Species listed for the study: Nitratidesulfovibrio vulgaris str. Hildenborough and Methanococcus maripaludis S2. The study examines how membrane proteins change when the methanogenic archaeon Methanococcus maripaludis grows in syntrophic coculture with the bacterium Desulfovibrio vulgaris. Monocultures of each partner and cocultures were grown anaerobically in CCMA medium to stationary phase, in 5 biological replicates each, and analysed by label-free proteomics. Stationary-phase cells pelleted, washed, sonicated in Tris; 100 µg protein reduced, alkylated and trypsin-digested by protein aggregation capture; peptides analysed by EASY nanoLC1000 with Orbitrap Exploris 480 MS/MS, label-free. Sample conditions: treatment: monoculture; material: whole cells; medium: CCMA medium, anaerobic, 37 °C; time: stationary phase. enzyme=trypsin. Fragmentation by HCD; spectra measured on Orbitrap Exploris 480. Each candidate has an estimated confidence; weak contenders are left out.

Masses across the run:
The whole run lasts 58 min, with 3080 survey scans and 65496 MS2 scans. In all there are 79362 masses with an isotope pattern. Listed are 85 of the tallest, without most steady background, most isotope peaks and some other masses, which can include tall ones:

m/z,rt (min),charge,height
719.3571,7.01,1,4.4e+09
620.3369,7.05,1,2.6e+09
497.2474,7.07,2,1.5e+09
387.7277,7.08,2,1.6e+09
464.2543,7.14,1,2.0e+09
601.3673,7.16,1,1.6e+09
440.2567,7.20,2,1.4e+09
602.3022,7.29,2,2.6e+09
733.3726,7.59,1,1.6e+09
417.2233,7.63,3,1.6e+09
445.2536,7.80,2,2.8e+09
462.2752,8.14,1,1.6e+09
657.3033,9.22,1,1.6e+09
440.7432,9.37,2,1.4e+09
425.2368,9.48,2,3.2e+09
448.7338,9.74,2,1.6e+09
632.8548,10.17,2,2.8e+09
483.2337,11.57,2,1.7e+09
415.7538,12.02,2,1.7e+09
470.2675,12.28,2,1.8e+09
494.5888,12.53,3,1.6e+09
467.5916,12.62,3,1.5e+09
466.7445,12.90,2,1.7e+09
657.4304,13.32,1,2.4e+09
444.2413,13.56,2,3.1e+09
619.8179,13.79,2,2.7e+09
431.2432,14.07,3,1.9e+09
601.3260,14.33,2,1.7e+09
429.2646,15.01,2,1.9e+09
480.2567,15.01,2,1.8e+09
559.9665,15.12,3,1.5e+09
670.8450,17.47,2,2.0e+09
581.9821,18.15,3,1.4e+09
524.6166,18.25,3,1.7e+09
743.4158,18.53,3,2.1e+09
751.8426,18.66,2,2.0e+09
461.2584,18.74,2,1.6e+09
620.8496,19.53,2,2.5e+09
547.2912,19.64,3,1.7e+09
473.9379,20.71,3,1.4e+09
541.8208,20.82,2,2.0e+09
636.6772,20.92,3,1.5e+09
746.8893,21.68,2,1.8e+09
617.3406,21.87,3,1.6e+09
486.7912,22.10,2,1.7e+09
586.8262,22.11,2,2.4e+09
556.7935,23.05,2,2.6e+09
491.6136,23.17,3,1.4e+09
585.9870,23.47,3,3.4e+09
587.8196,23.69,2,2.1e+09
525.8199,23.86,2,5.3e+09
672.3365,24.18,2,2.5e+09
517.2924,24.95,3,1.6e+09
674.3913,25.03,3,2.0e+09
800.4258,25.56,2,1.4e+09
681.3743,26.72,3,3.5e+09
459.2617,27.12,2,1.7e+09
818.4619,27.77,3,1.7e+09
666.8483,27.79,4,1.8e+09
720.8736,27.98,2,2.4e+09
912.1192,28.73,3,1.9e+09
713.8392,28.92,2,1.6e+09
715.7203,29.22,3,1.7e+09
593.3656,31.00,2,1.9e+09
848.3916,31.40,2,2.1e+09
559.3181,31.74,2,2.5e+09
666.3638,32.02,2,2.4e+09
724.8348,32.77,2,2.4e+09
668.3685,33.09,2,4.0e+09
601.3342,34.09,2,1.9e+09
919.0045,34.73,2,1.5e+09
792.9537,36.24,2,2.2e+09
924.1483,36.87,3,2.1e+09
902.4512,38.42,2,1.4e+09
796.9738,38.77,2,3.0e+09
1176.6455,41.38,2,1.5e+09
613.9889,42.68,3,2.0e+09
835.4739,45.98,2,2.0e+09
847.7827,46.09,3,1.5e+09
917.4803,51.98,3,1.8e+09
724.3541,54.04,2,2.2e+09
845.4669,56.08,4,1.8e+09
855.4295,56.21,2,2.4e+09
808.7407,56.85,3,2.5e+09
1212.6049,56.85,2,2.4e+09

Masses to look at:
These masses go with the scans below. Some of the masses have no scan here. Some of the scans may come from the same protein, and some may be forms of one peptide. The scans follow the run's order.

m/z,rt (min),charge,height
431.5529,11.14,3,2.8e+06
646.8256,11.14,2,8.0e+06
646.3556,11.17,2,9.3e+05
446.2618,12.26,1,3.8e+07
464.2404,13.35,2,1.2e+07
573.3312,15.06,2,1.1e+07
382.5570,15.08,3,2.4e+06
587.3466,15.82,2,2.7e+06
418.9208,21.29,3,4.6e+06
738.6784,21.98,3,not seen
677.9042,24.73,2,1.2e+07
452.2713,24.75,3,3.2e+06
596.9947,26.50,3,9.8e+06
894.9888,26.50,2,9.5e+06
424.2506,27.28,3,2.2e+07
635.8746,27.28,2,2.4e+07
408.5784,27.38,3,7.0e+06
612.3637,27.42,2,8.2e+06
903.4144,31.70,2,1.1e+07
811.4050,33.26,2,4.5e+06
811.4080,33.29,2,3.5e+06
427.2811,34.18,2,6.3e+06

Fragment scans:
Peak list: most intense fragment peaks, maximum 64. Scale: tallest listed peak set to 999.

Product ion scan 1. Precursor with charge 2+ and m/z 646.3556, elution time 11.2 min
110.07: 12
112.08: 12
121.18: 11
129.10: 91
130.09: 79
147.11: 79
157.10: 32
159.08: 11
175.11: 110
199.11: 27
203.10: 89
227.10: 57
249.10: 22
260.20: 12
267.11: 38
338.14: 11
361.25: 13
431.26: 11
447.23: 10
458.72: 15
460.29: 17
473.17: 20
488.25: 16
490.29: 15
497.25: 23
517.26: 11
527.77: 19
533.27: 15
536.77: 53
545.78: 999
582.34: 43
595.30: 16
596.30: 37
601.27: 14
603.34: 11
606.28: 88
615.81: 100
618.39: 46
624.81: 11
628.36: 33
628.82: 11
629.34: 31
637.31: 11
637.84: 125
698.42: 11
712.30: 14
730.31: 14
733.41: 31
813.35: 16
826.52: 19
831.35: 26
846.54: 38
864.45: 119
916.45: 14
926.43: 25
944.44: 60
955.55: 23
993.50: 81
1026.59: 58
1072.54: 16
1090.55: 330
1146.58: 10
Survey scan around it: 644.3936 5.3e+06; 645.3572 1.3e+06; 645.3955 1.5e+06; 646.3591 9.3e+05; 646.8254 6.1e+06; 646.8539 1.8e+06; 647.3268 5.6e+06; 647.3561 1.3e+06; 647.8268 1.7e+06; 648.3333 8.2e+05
Fragment ions: 147.11 y1 | 260.20 y2 | 361.25 y3 | 490.29 y4 | 618.39 y5 | 733.41 y6 | 864.45 y7 | 203.10 b2 | 129.10 y1-H2O | 130.09 y1-NH3 | 175.11 a2 | 637.84 prec-NH3++
Top candidate: TTPKMDKETIK [0.99]
Source protein: a variant or close relative of tRNA carboxymethyluridine synthase (hat, Q6LWX7)

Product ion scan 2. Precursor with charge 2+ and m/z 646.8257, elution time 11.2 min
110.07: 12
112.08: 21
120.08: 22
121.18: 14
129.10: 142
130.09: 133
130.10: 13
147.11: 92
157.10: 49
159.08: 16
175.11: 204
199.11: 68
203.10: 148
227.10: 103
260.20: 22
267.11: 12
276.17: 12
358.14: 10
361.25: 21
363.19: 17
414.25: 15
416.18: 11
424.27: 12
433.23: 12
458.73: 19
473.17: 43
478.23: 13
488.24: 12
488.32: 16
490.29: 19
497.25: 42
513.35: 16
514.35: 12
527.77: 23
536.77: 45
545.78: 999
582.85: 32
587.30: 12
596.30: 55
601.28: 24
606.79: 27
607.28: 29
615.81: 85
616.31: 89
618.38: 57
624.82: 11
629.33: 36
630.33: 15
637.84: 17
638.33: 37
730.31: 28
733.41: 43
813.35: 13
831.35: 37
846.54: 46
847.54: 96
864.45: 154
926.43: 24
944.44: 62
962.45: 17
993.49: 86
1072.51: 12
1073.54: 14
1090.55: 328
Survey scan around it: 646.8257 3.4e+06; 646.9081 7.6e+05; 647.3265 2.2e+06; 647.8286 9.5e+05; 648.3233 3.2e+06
Fragment ions: 147.11 y1 | 260.20 y2 | 361.25 y3 | 490.29 y4 | 618.38 y5 | 733.41 y6 | 864.45 y7 | 993.49 y8 | 497.25 y8++ | 1090.55 y9 | 545.78 y9++ | 596.30 y10++ | 203.10 b2 | 129.10 y1-H2O | 130.09 y1-NH3 | 488.24 y8-H2O++ | 536.77 y9-H2O++ | 587.30 y10-H2O++ | 175.11 a2 | 199.11 internal TP | 227.10 internal PE | 358.14 internal PEM | 473.17 internal PEMD | 730.31 internal PEMDKE
Top candidate: TTPEMDKETIK [0.99]
Source protein: tRNA carboxymethyluridine synthase (hat, Q6LWX7)

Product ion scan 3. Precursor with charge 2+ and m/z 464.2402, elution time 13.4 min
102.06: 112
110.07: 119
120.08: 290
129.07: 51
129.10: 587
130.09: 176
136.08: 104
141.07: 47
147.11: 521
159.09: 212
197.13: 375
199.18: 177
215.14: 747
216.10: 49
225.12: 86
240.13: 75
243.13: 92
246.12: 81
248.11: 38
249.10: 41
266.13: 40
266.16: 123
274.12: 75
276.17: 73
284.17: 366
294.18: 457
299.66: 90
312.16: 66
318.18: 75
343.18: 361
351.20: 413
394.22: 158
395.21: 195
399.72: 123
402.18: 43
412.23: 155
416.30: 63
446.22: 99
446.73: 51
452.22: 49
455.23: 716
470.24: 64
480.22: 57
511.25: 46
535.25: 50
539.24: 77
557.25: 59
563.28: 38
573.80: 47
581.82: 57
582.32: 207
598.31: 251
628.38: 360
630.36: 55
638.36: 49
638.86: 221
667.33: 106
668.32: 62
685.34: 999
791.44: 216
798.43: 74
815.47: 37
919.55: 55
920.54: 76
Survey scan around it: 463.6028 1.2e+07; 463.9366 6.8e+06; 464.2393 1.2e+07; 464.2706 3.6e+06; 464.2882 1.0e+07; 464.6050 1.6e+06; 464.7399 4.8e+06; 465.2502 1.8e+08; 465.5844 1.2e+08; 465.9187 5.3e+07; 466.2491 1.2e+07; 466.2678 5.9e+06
Fragment ions: 147.11 y1 | 284.17 y2 | 412.23 y3 | 598.31 y4 | 299.66 y4++ | 685.34 y5 | 343.18 y5++ | 798.43 y6 | 399.72 y6++ | 243.13 b2 | 129.10 y1-H2O | 130.09 y1-NH3 | 266.16 y2-H2O | 394.22 y3-H2O | 395.21 y3-NH3 | 667.33 y5-H2O | 668.32 y5-NH3 | 225.12 b2-H2O | 312.16 b3-H2O | 102.06 a1 | 215.14 a2 | 455.23 prec-H2O++ | 246.12 internal SW-CO | 266.13 internal QH | 274.12 internal SW | 402.18 internal SWQ | 539.24 internal SWQH | 110.07 immonium H | 159.09 immonium W
Top candidate: ELSWQHK [0.99]
Source protein: tRNA carboxymethyluridine synthase (hat, Q6LWX7)

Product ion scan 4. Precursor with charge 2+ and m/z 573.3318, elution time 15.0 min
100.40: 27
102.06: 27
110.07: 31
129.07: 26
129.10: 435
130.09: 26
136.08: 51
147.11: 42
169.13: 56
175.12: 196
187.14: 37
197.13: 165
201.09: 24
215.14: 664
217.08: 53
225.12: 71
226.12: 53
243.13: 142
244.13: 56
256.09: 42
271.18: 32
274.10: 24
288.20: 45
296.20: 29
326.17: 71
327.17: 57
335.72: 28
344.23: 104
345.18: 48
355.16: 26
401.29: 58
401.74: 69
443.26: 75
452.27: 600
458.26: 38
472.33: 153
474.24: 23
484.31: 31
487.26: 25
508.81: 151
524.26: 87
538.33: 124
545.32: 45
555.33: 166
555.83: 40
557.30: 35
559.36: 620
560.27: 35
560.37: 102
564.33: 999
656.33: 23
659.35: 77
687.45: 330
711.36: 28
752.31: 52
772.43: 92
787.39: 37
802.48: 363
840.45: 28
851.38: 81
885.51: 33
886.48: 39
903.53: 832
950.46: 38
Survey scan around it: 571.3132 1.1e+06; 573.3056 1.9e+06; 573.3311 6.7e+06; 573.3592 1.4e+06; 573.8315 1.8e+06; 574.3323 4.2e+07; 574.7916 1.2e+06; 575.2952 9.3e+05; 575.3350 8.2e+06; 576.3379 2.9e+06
Fragment ions: 175.12 y1 | 288.20 y2 | 401.29 y3 | 472.33 y4 | 559.36 y5 | 687.45 y6 | 344.23 y6++ | 802.48 y7 | 401.74 y7++ | 903.53 y8 | 452.27 y8++ | 508.81 y9++ | 243.13 b2 | 271.18 y2-NH3 | 335.72 y6-NH3++ | 885.51 y8-H2O | 443.26 y8-H2O++ | 225.12 b2-H2O | 326.17 b3-H2O | 656.33 b6-H2O | 840.45 b8-H2O | 102.06 a1 | 215.14 a2 | 564.33 prec-H2O++ | 217.08 internal TD | 244.13 internal DK | 327.17 internal TDK-H2O | 345.18 internal TDK | 458.26 internal ITDK
Top candidate: EITDKSALIR [0.99]
Source protein: tRNA carboxymethyluridine synthase (hat, Q6LWX7)
Probable co-eluting peptide: VPVVMM[+15.9949]NANR/2 at m/z 573.79, with 197.13 b2 | 296.20 b3 | 474.24 y4 | 787.39 b7 | 851.38 y7 | 950.46 y8

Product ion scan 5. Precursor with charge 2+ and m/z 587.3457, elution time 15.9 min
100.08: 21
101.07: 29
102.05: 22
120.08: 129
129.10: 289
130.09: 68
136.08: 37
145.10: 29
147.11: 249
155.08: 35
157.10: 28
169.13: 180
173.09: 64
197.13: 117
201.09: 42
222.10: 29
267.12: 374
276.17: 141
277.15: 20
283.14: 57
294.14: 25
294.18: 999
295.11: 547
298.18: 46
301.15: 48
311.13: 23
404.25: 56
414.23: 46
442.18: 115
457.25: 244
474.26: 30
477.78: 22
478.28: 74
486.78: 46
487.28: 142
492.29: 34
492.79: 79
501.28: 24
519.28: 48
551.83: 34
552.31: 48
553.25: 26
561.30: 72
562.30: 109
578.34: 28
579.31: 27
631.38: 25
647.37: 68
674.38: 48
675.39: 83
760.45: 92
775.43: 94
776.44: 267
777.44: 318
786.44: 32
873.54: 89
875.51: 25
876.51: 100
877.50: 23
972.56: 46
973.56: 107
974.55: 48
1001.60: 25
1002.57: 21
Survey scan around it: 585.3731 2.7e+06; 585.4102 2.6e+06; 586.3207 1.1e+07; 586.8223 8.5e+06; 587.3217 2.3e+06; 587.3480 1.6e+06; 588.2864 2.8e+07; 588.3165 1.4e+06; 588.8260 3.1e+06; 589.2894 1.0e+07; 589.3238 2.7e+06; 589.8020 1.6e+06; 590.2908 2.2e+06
Fragment ions: 147.11 y1 | 404.25 y4 | 519.28 y5 | 647.37 y6 | 760.45 y7 | 873.54 y8 | 1001.60 y9 | 551.83 y10++ | 173.09 b2 | 301.15 b3 | 414.23 b4 | 129.10 y1-H2O | 130.09 y1-NH3 | 492.29 y9-H2O++ | 492.79 y9-NH3++ | 155.08 b2-H2O | 283.14 b3-H2O | 145.10 a2 | 578.34 prec-H2O++ | 101.07 immonium Q
Top candidate: ATQLLKDSGLK [0.99]
Source protein: tRNA carboxymethyluridine synthase (hat, Q6LWX7)

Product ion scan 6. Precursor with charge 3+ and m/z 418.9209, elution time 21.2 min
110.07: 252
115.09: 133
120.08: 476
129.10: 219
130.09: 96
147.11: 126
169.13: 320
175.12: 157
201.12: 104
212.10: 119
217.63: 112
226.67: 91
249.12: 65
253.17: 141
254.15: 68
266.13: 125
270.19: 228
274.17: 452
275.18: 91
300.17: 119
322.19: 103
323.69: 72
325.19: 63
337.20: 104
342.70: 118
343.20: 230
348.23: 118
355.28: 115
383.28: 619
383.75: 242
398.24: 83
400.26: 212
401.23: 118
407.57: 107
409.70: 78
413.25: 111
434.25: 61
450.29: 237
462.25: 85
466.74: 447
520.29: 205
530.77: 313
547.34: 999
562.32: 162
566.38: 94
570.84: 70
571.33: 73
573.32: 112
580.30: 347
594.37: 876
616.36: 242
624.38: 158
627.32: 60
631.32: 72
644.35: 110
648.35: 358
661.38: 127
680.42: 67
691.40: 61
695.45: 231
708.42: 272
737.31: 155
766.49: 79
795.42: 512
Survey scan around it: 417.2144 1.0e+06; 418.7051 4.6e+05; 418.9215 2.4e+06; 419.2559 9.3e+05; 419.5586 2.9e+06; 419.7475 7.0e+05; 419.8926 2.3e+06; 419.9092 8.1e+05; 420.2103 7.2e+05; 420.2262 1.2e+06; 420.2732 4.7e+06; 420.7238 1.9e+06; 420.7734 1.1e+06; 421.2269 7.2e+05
Fragment ions: 147.11 y1 | 450.29 y3 | 547.34 y4 | 274.17 y4++ | 661.38 y5 | 270.19 b2 | 383.28 b3 | 594.37 b5 | 708.42 b6 | 129.10 y1-H2O | 130.09 y1-NH3 | 644.35 y5-NH3 | 253.17 b2-NH3 | 691.40 b6-NH3 | 355.28 a3 | 566.38 a5 | 680.42 a6 | 413.25 prec-NH3+++ | 212.10 internal PN | 325.19 internal IPN | 401.23 internal PFR | 120.08 immonium F
Top candidate: LRIPNNPFRK [0.99]
Source protein: tRNA carboxymethyluridine synthase (hat, Q6LWX7)

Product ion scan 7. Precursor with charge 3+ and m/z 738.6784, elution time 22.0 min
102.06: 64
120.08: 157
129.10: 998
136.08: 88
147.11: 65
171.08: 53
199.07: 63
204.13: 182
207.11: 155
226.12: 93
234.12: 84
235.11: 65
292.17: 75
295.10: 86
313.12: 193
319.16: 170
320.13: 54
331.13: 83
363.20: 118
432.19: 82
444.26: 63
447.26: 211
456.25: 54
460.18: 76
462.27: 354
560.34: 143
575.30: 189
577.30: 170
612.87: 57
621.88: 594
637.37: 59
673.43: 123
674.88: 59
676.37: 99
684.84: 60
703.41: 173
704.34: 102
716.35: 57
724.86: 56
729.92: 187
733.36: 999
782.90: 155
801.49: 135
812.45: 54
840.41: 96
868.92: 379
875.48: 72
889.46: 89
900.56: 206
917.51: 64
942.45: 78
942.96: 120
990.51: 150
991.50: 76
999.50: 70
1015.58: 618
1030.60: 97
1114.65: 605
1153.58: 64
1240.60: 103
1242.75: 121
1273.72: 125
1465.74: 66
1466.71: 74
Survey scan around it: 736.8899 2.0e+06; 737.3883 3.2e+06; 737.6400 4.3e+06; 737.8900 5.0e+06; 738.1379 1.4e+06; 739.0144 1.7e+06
Fragment ions: 575.30 y5 | 704.34 y6 | 889.46 y8 | 990.51 y9 | 1153.58 y10 | 1240.60 y11 | 684.84 y12++ | 733.36 y13++ | 782.90 y14++ | 840.41 y15++ | 868.92 y16++ | 942.45 y17++ | 331.13 b3 | 724.86 y13-NH3++ | 199.07 b2-H2O | 313.12 b3-H2O | 460.18 b4-H2O | 102.06 a1 | 320.13 internal FGD | 120.08 immonium F | 136.08 immonium Y
Top candidate: ESNFGDVPQSYTGKEPATMR [0.99]
Source protein: tRNA carboxymethyluridine synthase (hat, Q6LWX7)

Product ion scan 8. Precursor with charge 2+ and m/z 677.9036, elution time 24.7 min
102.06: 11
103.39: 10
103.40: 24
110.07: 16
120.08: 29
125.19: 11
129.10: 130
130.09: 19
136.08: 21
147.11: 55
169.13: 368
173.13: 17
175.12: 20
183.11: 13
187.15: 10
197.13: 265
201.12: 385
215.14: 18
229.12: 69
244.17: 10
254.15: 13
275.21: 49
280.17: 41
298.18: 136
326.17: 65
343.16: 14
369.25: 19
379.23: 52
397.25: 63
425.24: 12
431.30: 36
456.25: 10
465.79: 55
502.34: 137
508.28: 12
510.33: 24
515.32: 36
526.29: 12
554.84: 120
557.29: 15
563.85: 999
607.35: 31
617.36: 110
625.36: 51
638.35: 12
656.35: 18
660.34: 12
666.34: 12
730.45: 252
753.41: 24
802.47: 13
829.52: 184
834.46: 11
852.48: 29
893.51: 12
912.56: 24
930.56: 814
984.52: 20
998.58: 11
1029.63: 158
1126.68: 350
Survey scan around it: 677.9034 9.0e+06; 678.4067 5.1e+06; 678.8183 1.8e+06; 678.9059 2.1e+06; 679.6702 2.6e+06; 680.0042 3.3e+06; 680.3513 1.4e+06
Fragment ions: 147.11 y1 | 275.21 y2 | 431.30 y4 | 502.34 y5 | 617.36 y6 | 730.45 y7 | 829.52 y8 | 930.56 y9 | 465.79 y9++ | 1029.63 y10 | 515.32 y10++ | 1126.68 y11 | 563.85 y11++ | 229.12 b2 | 326.17 b3 | 425.24 b4 | 526.29 b5 | 625.36 b6 | 129.10 y1-H2O | 130.09 y1-NH3 | 912.56 y9-H2O | 554.84 y11-H2O++ | 508.28 b5-H2O | 607.35 b6-H2O | 201.12 a2 | 298.18 a3 | 397.25 a4 | 169.13 internal PV-CO | 197.13 internal PV | 343.16 internal DAGV | 510.33 internal PVTVI
Top candidate: DIPVTVIDAGVKK [0.99]
Source protein: tRNA carboxymethyluridine synthase (hat, Q6LWX7)

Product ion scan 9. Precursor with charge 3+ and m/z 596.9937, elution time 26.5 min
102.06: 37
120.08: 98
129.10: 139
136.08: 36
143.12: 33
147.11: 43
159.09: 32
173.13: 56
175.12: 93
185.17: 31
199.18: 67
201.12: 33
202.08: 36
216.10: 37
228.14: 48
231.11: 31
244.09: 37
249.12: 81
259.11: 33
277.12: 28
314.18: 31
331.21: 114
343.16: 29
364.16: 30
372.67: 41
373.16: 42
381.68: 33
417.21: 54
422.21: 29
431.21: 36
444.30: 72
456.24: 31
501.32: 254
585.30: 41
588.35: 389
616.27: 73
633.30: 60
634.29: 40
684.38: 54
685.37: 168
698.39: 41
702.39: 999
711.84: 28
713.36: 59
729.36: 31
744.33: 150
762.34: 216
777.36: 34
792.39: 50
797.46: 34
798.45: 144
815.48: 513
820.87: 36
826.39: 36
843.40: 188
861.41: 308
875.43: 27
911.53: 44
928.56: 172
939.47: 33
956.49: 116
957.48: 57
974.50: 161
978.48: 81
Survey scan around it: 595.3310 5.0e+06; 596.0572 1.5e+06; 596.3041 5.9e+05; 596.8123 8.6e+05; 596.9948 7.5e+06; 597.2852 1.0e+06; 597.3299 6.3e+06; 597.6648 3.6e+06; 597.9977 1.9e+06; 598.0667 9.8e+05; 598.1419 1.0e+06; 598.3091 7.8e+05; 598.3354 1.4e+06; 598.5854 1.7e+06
Fragment ions: 175.12 y1 | 331.21 y3 | 444.30 y4 | 501.32 y5 | 588.35 y6 | 702.39 y7 | 815.48 y8 | 928.56 y9 | 277.12 b2 | 634.29 b5 | 762.34 b6 | 381.68 b6++ | 861.41 b7 | 431.21 b7++ | 974.50 b8 | 314.18 y3-NH3 | 684.38 y7-H2O | 685.37 y7-NH3 | 797.46 y8-H2O | 798.45 y8-NH3 | 911.53 y9-NH3 | 259.11 b2-H2O | 373.16 b3-H2O | 616.27 b5-H2O | 744.33 b6-H2O | 372.67 b6-H2O++ | 843.40 b7-H2O | 422.21 b7-H2O++ | 956.49 b8-H2O | 957.48 b8-NH3 | 102.06 a1 | 249.12 a2 | 202.08 internal NS | 216.10 internal DQ-CO | 228.14 internal QV | 244.09 internal DQ | 343.16 internal DQV | 456.24 internal DQVL | 120.08 immonium F
Top candidate: EFNKDQVLINSGIGVR [0.99]
Source protein: tRNA carboxymethyluridine synthase (hat, Q6LWX7)

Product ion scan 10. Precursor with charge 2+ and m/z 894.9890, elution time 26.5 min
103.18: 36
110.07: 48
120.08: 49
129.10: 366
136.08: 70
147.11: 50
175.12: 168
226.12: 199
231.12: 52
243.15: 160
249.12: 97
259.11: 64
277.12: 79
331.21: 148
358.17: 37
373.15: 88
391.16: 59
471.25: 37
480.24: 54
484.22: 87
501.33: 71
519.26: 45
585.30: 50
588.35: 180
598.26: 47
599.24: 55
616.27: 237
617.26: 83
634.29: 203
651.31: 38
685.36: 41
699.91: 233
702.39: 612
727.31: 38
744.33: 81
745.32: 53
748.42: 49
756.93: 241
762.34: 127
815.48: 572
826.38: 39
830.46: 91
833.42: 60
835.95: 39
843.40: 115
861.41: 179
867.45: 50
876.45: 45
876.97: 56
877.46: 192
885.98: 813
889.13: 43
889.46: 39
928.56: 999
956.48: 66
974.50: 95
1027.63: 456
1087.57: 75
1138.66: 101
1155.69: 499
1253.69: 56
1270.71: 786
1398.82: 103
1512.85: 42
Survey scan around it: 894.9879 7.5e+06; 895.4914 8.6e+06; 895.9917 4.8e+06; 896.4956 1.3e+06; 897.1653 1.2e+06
The same neutral mass as scan 9, in a different charge state and at about the same time. The peaks in common include that scan's b7, b8, y1, y3, y6, y7, y8 and y9.
Fragment ions: 175.12 y1 | 331.21 y3 | 588.35 y6 | 702.39 y7 | 815.48 y8 | 928.56 y9 | 1027.63 y10 | 1155.69 y11 | 1270.71 y12 | 1398.82 y13 | 699.91 y13++ | 1512.85 y14 | 756.93 y14++ | 830.46 y15++ | 277.12 b2 | 391.16 b3 | 519.26 b4 | 634.29 b5 | 762.34 b6 | 861.41 b7 | 974.50 b8 | 1087.57 b9 | 685.36 y7-NH3 | 1138.66 y11-NH3 | 1253.69 y12-NH3 | 259.11 b2-H2O | 373.15 b3-H2O | 616.27 b5-H2O | 617.26 b5-NH3 | 744.33 b6-H2O | 745.32 b6-NH3 | 843.40 b7-H2O | 956.48 b8-H2O | 249.12 a2 | 833.42 a7 | 885.98 prec-H2O++ | 243.15 internal NK | 358.17 internal NKD | 471.25 internal KDQV | 120.08 immonium F
Top candidate: EFNKDQVLINSGIGVR [0.99]
Source protein: tRNA carboxymethyluridine synthase (hat, Q6LWX7)

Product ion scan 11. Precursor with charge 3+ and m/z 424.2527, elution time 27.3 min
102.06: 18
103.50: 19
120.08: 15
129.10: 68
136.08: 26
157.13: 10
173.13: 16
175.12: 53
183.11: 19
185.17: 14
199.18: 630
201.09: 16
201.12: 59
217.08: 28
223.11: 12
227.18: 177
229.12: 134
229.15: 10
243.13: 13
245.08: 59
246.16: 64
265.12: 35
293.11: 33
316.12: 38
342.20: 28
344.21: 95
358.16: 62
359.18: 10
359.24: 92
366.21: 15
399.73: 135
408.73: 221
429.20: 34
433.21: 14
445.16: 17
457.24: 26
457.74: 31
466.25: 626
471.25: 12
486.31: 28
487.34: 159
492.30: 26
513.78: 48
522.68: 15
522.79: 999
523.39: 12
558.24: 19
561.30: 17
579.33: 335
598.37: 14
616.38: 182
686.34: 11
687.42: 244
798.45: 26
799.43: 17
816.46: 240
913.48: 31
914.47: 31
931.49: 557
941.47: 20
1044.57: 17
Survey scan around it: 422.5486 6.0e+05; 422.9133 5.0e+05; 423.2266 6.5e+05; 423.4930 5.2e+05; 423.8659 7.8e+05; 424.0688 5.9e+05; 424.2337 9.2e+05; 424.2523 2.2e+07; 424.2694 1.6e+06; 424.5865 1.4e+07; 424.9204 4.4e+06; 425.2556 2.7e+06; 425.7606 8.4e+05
Fragment ions: 175.12 y1 | 246.16 y2 | 359.24 y3 | 487.34 y4 | 616.38 y5 | 687.42 y6 | 344.21 y6++ | 816.46 y7 | 408.73 y7++ | 931.49 y8 | 466.25 y8++ | 1044.57 y9 | 522.79 y9++ | 579.33 y10++ | 227.18 b2 | 598.37 y5-H2O | 798.45 y7-H2O | 799.43 y7-NH3 | 399.73 y7-H2O++ | 913.48 y8-H2O | 914.47 y8-NH3 | 457.24 y8-H2O++ | 457.74 y8-NH3++ | 513.78 y9-H2O++ | 199.18 a2 | 201.09 internal EA | 201.12 internal ID-CO | 217.08 internal DE-CO | 229.12 internal ID | 245.08 internal DE | 316.12 internal DEA | 342.20 internal LID | 358.16 internal IDE | 429.20 internal IDEA | 445.16 internal DEAE | 471.25 internal LIDE | 102.06 immonium E
Top candidate: LLIDEAEKIAR [0.99]
Source protein: tRNA carboxymethyluridine synthase (hat, Q6LWX7)

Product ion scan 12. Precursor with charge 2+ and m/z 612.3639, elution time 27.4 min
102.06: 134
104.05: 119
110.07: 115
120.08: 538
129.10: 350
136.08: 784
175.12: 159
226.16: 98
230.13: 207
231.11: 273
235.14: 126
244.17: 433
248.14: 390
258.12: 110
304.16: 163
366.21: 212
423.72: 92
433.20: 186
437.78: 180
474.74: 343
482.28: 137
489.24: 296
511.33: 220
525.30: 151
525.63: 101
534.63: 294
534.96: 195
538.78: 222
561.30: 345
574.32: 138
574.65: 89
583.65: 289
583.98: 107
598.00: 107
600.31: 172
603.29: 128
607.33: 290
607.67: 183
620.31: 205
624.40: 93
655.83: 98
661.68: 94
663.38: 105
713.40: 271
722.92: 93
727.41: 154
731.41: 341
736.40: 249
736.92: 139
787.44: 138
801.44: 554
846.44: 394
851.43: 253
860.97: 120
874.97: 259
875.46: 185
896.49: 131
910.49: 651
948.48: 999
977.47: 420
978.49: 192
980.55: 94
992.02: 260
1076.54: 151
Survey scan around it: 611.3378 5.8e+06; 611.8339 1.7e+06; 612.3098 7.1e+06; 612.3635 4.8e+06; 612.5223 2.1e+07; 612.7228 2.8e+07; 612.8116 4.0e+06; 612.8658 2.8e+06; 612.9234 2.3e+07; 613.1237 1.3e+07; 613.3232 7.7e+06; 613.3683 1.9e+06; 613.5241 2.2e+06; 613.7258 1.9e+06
Fragment ions: 244.17 y2 | 511.33 y5 | 624.40 y6 | 437.78 y8++ | 600.31 b5 | 713.40 b6 | 980.55 b9 | 129.10 y1-H2O | 226.16 y2-H2O | 110.07 immonium H | 136.08 immonium Y
Top candidate: VSYHLIPGLPK [0.90]
Source protein: tRNA carboxymethyluridine synthase (hat, Q6LWX7)

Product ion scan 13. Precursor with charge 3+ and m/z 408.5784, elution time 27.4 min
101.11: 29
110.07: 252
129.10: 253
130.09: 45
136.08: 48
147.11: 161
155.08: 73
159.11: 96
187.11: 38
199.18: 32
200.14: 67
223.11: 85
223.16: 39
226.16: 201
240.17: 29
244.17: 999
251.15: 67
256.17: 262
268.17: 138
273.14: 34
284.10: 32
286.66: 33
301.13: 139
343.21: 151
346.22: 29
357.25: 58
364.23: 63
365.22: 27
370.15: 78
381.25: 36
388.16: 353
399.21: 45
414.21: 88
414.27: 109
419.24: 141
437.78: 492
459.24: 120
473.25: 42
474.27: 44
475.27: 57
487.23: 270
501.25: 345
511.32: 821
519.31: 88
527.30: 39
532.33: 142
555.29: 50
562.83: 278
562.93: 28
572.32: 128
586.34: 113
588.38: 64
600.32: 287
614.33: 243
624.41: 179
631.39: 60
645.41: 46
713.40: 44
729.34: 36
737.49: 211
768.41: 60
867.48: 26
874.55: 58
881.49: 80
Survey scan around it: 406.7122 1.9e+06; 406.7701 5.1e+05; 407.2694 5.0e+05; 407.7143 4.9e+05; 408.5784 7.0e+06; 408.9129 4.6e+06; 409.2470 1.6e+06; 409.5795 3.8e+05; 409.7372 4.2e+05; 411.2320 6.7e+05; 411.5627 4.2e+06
Same neutral mass as scan 12, in a different charge state and at about the same time. The peaks in common include that scan's b5, b6, y2, y5, y6 and y8++.
Fragment ions: 147.11 y1 | 244.17 y2 | 357.25 y3 | 414.27 y4 | 511.32 y5 | 256.17 y5++ | 624.41 y6 | 737.49 y7 | 874.55 y8 | 437.78 y8++ | 519.31 y9++ | 562.83 y10++ | 187.11 b2 | 487.23 b4 | 600.32 b5 | 713.40 b6 | 867.48 b8 | 129.10 y1-H2O | 130.09 y1-NH3 | 226.16 y2-H2O | 159.11 a2 | 459.24 a4 | 572.32 a5 | 155.08 internal PG | 223.16 internal HL-CO | 251.15 internal HL | 268.17 internal IPG | 273.14 internal YH-CO | 301.13 internal YH | 364.23 internal HLI | 365.22 internal PGLP | 370.15 internal SYH-H2O | 381.25 internal LIPG | 388.16 internal SYH | 414.21 internal YHL | 501.25 internal SYHL | 527.30 internal YHLI | 101.11 immonium K | 110.07 immonium H | 136.08 immonium Y
Top candidate: VSYHLIPGLPK [0.99]
Source protein: tRNA carboxymethyluridine synthase (hat, Q6LWX7)

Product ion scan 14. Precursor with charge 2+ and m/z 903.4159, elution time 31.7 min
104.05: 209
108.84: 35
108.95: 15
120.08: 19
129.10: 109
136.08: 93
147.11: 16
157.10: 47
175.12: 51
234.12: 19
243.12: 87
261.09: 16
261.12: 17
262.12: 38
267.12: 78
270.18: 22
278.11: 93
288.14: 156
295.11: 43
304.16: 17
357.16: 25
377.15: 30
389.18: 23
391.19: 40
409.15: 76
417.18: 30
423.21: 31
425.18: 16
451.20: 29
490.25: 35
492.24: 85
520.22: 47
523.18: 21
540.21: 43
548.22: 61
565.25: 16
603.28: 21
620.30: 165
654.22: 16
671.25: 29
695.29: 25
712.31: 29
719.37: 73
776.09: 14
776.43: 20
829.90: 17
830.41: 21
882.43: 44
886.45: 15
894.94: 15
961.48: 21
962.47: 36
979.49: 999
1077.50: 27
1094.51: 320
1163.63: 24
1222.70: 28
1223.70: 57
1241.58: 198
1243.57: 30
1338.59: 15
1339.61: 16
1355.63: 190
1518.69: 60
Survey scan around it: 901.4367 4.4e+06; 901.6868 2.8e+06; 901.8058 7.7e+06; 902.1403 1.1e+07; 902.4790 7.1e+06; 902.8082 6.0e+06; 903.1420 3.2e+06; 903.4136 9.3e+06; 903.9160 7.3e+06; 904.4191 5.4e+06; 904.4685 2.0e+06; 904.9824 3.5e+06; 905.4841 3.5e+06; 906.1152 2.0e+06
Fragment ions: 175.12 y1 | 304.16 y2 | 391.19 y3 | 492.24 y4 | 620.30 y5 | 719.37 y6 | 882.43 y7 | 979.49 y8 | 490.25 y8++ | 1094.51 y9 | 1241.58 y10 | 1355.63 y11 | 1518.69 y12 | 157.10 b2 | 288.14 b3 | 451.20 b4 | 565.25 b5 | 712.31 b6 | 603.28 y5-NH3 | 961.48 y8-H2O | 962.47 y8-NH3 | 1338.59 y11-NH3 | 548.22 b5-NH3 | 695.29 b6-NH3 | 129.10 a2 | 423.21 a4 | 234.12 internal NF-CO | 261.12 internal PY | 262.12 internal NF | 267.12 internal MY-CO | 278.11 internal YN | 295.11 internal MY | 377.15 internal NFD | 409.15 internal MYN | 425.18 internal YNF | 540.21 internal YNFD | 104.05 immonium M | 120.08 immonium F | 136.08 immonium Y | 1339.61 y11-NH3 M+1
Top candidate: GVMYNFDPYVQTSER [0.99]
Source protein: tRNA carboxymethyluridine synthase (hat, Q6LWX7)

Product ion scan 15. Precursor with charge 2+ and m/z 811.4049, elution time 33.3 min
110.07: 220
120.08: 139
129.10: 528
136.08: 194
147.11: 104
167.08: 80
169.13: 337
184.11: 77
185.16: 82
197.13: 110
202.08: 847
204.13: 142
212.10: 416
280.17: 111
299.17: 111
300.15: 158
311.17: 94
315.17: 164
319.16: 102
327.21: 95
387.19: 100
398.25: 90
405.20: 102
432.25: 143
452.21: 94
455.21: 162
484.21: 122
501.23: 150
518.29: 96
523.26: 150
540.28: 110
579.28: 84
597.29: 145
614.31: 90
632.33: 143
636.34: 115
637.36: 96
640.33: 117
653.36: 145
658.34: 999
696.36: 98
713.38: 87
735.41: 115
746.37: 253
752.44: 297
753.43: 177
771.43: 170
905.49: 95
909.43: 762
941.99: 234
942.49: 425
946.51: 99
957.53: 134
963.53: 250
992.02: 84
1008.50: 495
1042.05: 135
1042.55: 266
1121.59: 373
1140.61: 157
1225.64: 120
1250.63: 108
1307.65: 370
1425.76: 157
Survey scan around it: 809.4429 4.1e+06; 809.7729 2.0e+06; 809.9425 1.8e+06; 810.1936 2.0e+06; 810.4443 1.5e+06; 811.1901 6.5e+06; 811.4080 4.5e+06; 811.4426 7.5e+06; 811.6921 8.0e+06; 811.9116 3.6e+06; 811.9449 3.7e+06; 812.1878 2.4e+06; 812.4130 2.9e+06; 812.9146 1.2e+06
Fragment ions: 147.11 y1 | 405.20 y3 | 518.29 y4 | 632.33 y5 | 746.37 y6 | 909.43 y7 | 455.21 y7++ | 1008.50 y8 | 1121.59 y9 | 1250.63 y10 | 1307.65 y11 | 202.08 b2 | 315.17 b3 | 501.23 b5 | 614.31 b6 | 713.38 b7 | 129.10 y1-H2O | 387.19 y3-H2O | 484.21 b5-NH3 | 597.29 b6-NH3 | 696.36 b7-NH3 | 300.15 internal LGE | 136.08 immonium Y
Top candidate: SNLGELVYNNLEEK [0.90]
Source protein: tRNA carboxymethyluridine synthase (hat, Q6LWX7)
Probable co-eluting peptide: TGPVNAIVPNPVTVPSHHGPDVVSVIPELDGK/4 at m/z 811.19, with 204.13 y2 | 319.16 y3 | 432.25 y4 | 540.28 b6 | 653.36 b7 | 658.34 y6 | 752.44 b8 | 771.43 y7 | 957.53 y9 | 963.53 b10

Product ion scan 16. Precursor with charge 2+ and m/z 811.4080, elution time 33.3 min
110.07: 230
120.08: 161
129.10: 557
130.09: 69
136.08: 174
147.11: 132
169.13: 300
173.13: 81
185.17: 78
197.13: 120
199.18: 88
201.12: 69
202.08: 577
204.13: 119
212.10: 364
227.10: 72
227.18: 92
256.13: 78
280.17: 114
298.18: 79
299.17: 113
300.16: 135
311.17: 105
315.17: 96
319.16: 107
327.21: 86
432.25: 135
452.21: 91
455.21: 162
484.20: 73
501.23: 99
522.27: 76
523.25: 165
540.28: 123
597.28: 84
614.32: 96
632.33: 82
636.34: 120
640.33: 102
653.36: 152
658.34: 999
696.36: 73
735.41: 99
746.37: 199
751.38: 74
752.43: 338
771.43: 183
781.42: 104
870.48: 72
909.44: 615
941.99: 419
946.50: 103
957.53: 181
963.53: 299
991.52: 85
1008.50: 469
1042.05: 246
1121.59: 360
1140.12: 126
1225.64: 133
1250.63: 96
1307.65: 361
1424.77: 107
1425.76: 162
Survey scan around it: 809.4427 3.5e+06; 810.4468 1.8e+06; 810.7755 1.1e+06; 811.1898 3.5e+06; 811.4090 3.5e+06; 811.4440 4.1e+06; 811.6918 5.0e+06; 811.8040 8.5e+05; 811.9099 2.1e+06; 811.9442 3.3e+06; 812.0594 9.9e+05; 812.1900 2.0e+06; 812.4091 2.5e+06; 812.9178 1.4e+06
Same precursor as scan 15 and at about the same time. Shared peaks include scan 15's y5, y6, y7, y7++, y8, y9, y10 and y11.
Fragment ions: 147.11 y1 | 632.33 y5 | 746.37 y6 | 909.44 y7 | 455.21 y7++ | 1008.50 y8 | 1121.59 y9 | 1250.63 y10 | 1307.65 y11 | 202.08 b2 | 315.17 b3 | 501.23 b5 | 614.32 b6 | 129.10 y1-H2O | 130.09 y1-NH3 | 484.20 b5-NH3 | 597.28 b6-NH3 | 696.36 b7-NH3 | 300.16 internal LGE | 136.08 immonium Y
Top candidate: SNLGELVYNNLEEK [0.99]
Source protein: tRNA carboxymethyluridine synthase (hat, Q6LWX7)
Probable co-eluting peptide: TGPVNAIVPNPVTVPSHHGPDVVSVIPELDGK/4 at m/z 811.19, with 204.13 y2 | 256.13 b3 | 319.16 y3 | 432.25 y4 | 540.28 b6 | 653.36 b7 | 658.34 y6 | 752.43 b8 | 771.43 y7 | 957.53 y9 | 963.53 b10 | 1424.77 y14

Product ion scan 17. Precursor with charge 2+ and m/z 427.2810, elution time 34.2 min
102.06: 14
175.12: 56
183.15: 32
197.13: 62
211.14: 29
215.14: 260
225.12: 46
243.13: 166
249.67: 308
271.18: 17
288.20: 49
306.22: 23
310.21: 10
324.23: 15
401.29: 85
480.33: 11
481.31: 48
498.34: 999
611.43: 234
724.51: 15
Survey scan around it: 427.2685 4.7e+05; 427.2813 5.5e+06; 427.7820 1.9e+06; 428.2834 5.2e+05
Fragment ions: 175.12 y1 | 288.20 y2 | 401.29 y3 | 498.34 y4 | 249.67 y4++ | 611.43 y5 | 306.22 y5++ | 724.51 y6 | 243.13 b2 | 271.18 y2-NH3 | 480.33 y4-H2O | 481.31 y4-NH3 | 225.12 b2-H2O | 102.06 a1 | 215.14 a2 | 183.15 internal LP-CO | 211.14 internal LP | 324.23 internal LLP
Top candidate: ELLPLLR [0.85]; ELIPILR [0.15]
Source protein: tRNA carboxymethyluridine synthase (hat, Q6LWX7)

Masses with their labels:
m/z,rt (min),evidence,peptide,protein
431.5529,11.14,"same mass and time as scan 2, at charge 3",TTPEMDKETIK,hat
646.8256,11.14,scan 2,TTPEMDKETIK,hat
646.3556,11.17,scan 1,TTPKMDKETIK,a variant or close relative of hat
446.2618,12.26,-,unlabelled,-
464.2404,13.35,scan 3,ELSWQHK,hat
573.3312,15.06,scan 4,EITDKSALIR,hat
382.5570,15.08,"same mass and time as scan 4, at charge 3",EITDKSALIR,hat
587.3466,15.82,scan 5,ATQLLKDSGLK,hat
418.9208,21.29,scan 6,LRIPNNPFRK,hat
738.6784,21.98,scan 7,ESNFGDVPQSYTGKEPATMR,hat
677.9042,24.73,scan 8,DIPVTVIDAGVKK,hat
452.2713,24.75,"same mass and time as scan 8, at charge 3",DIPVTVIDAGVKK,hat
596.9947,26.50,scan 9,EFNKDQVLINSGIGVR,hat
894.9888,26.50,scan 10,EFNKDQVLINSGIGVR,hat
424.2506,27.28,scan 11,LLIDEAEKIAR,hat
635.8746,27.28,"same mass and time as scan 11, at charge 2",LLIDEAEKIAR,hat
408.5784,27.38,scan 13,VSYHLIPGLPK,hat
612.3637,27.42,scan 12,VSYHLIPGLPK,hat
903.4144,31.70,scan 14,GVMYNFDPYVQTSER,hat
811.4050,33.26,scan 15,SNLGELVYNNLEEK,hat
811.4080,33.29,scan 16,SNLGELVYNNLEEK,hat
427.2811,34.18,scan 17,ELLPLLR,hat

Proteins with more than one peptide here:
- Scans 1, 2, 3, 4, 5, 6, 7, 8, 9, 10, 11, 12, 13, 14, 15, 16 and 17: 14 peptides of tRNA carboxymethyluridine synthase (hat, Q6LWX7) or of its close relatives.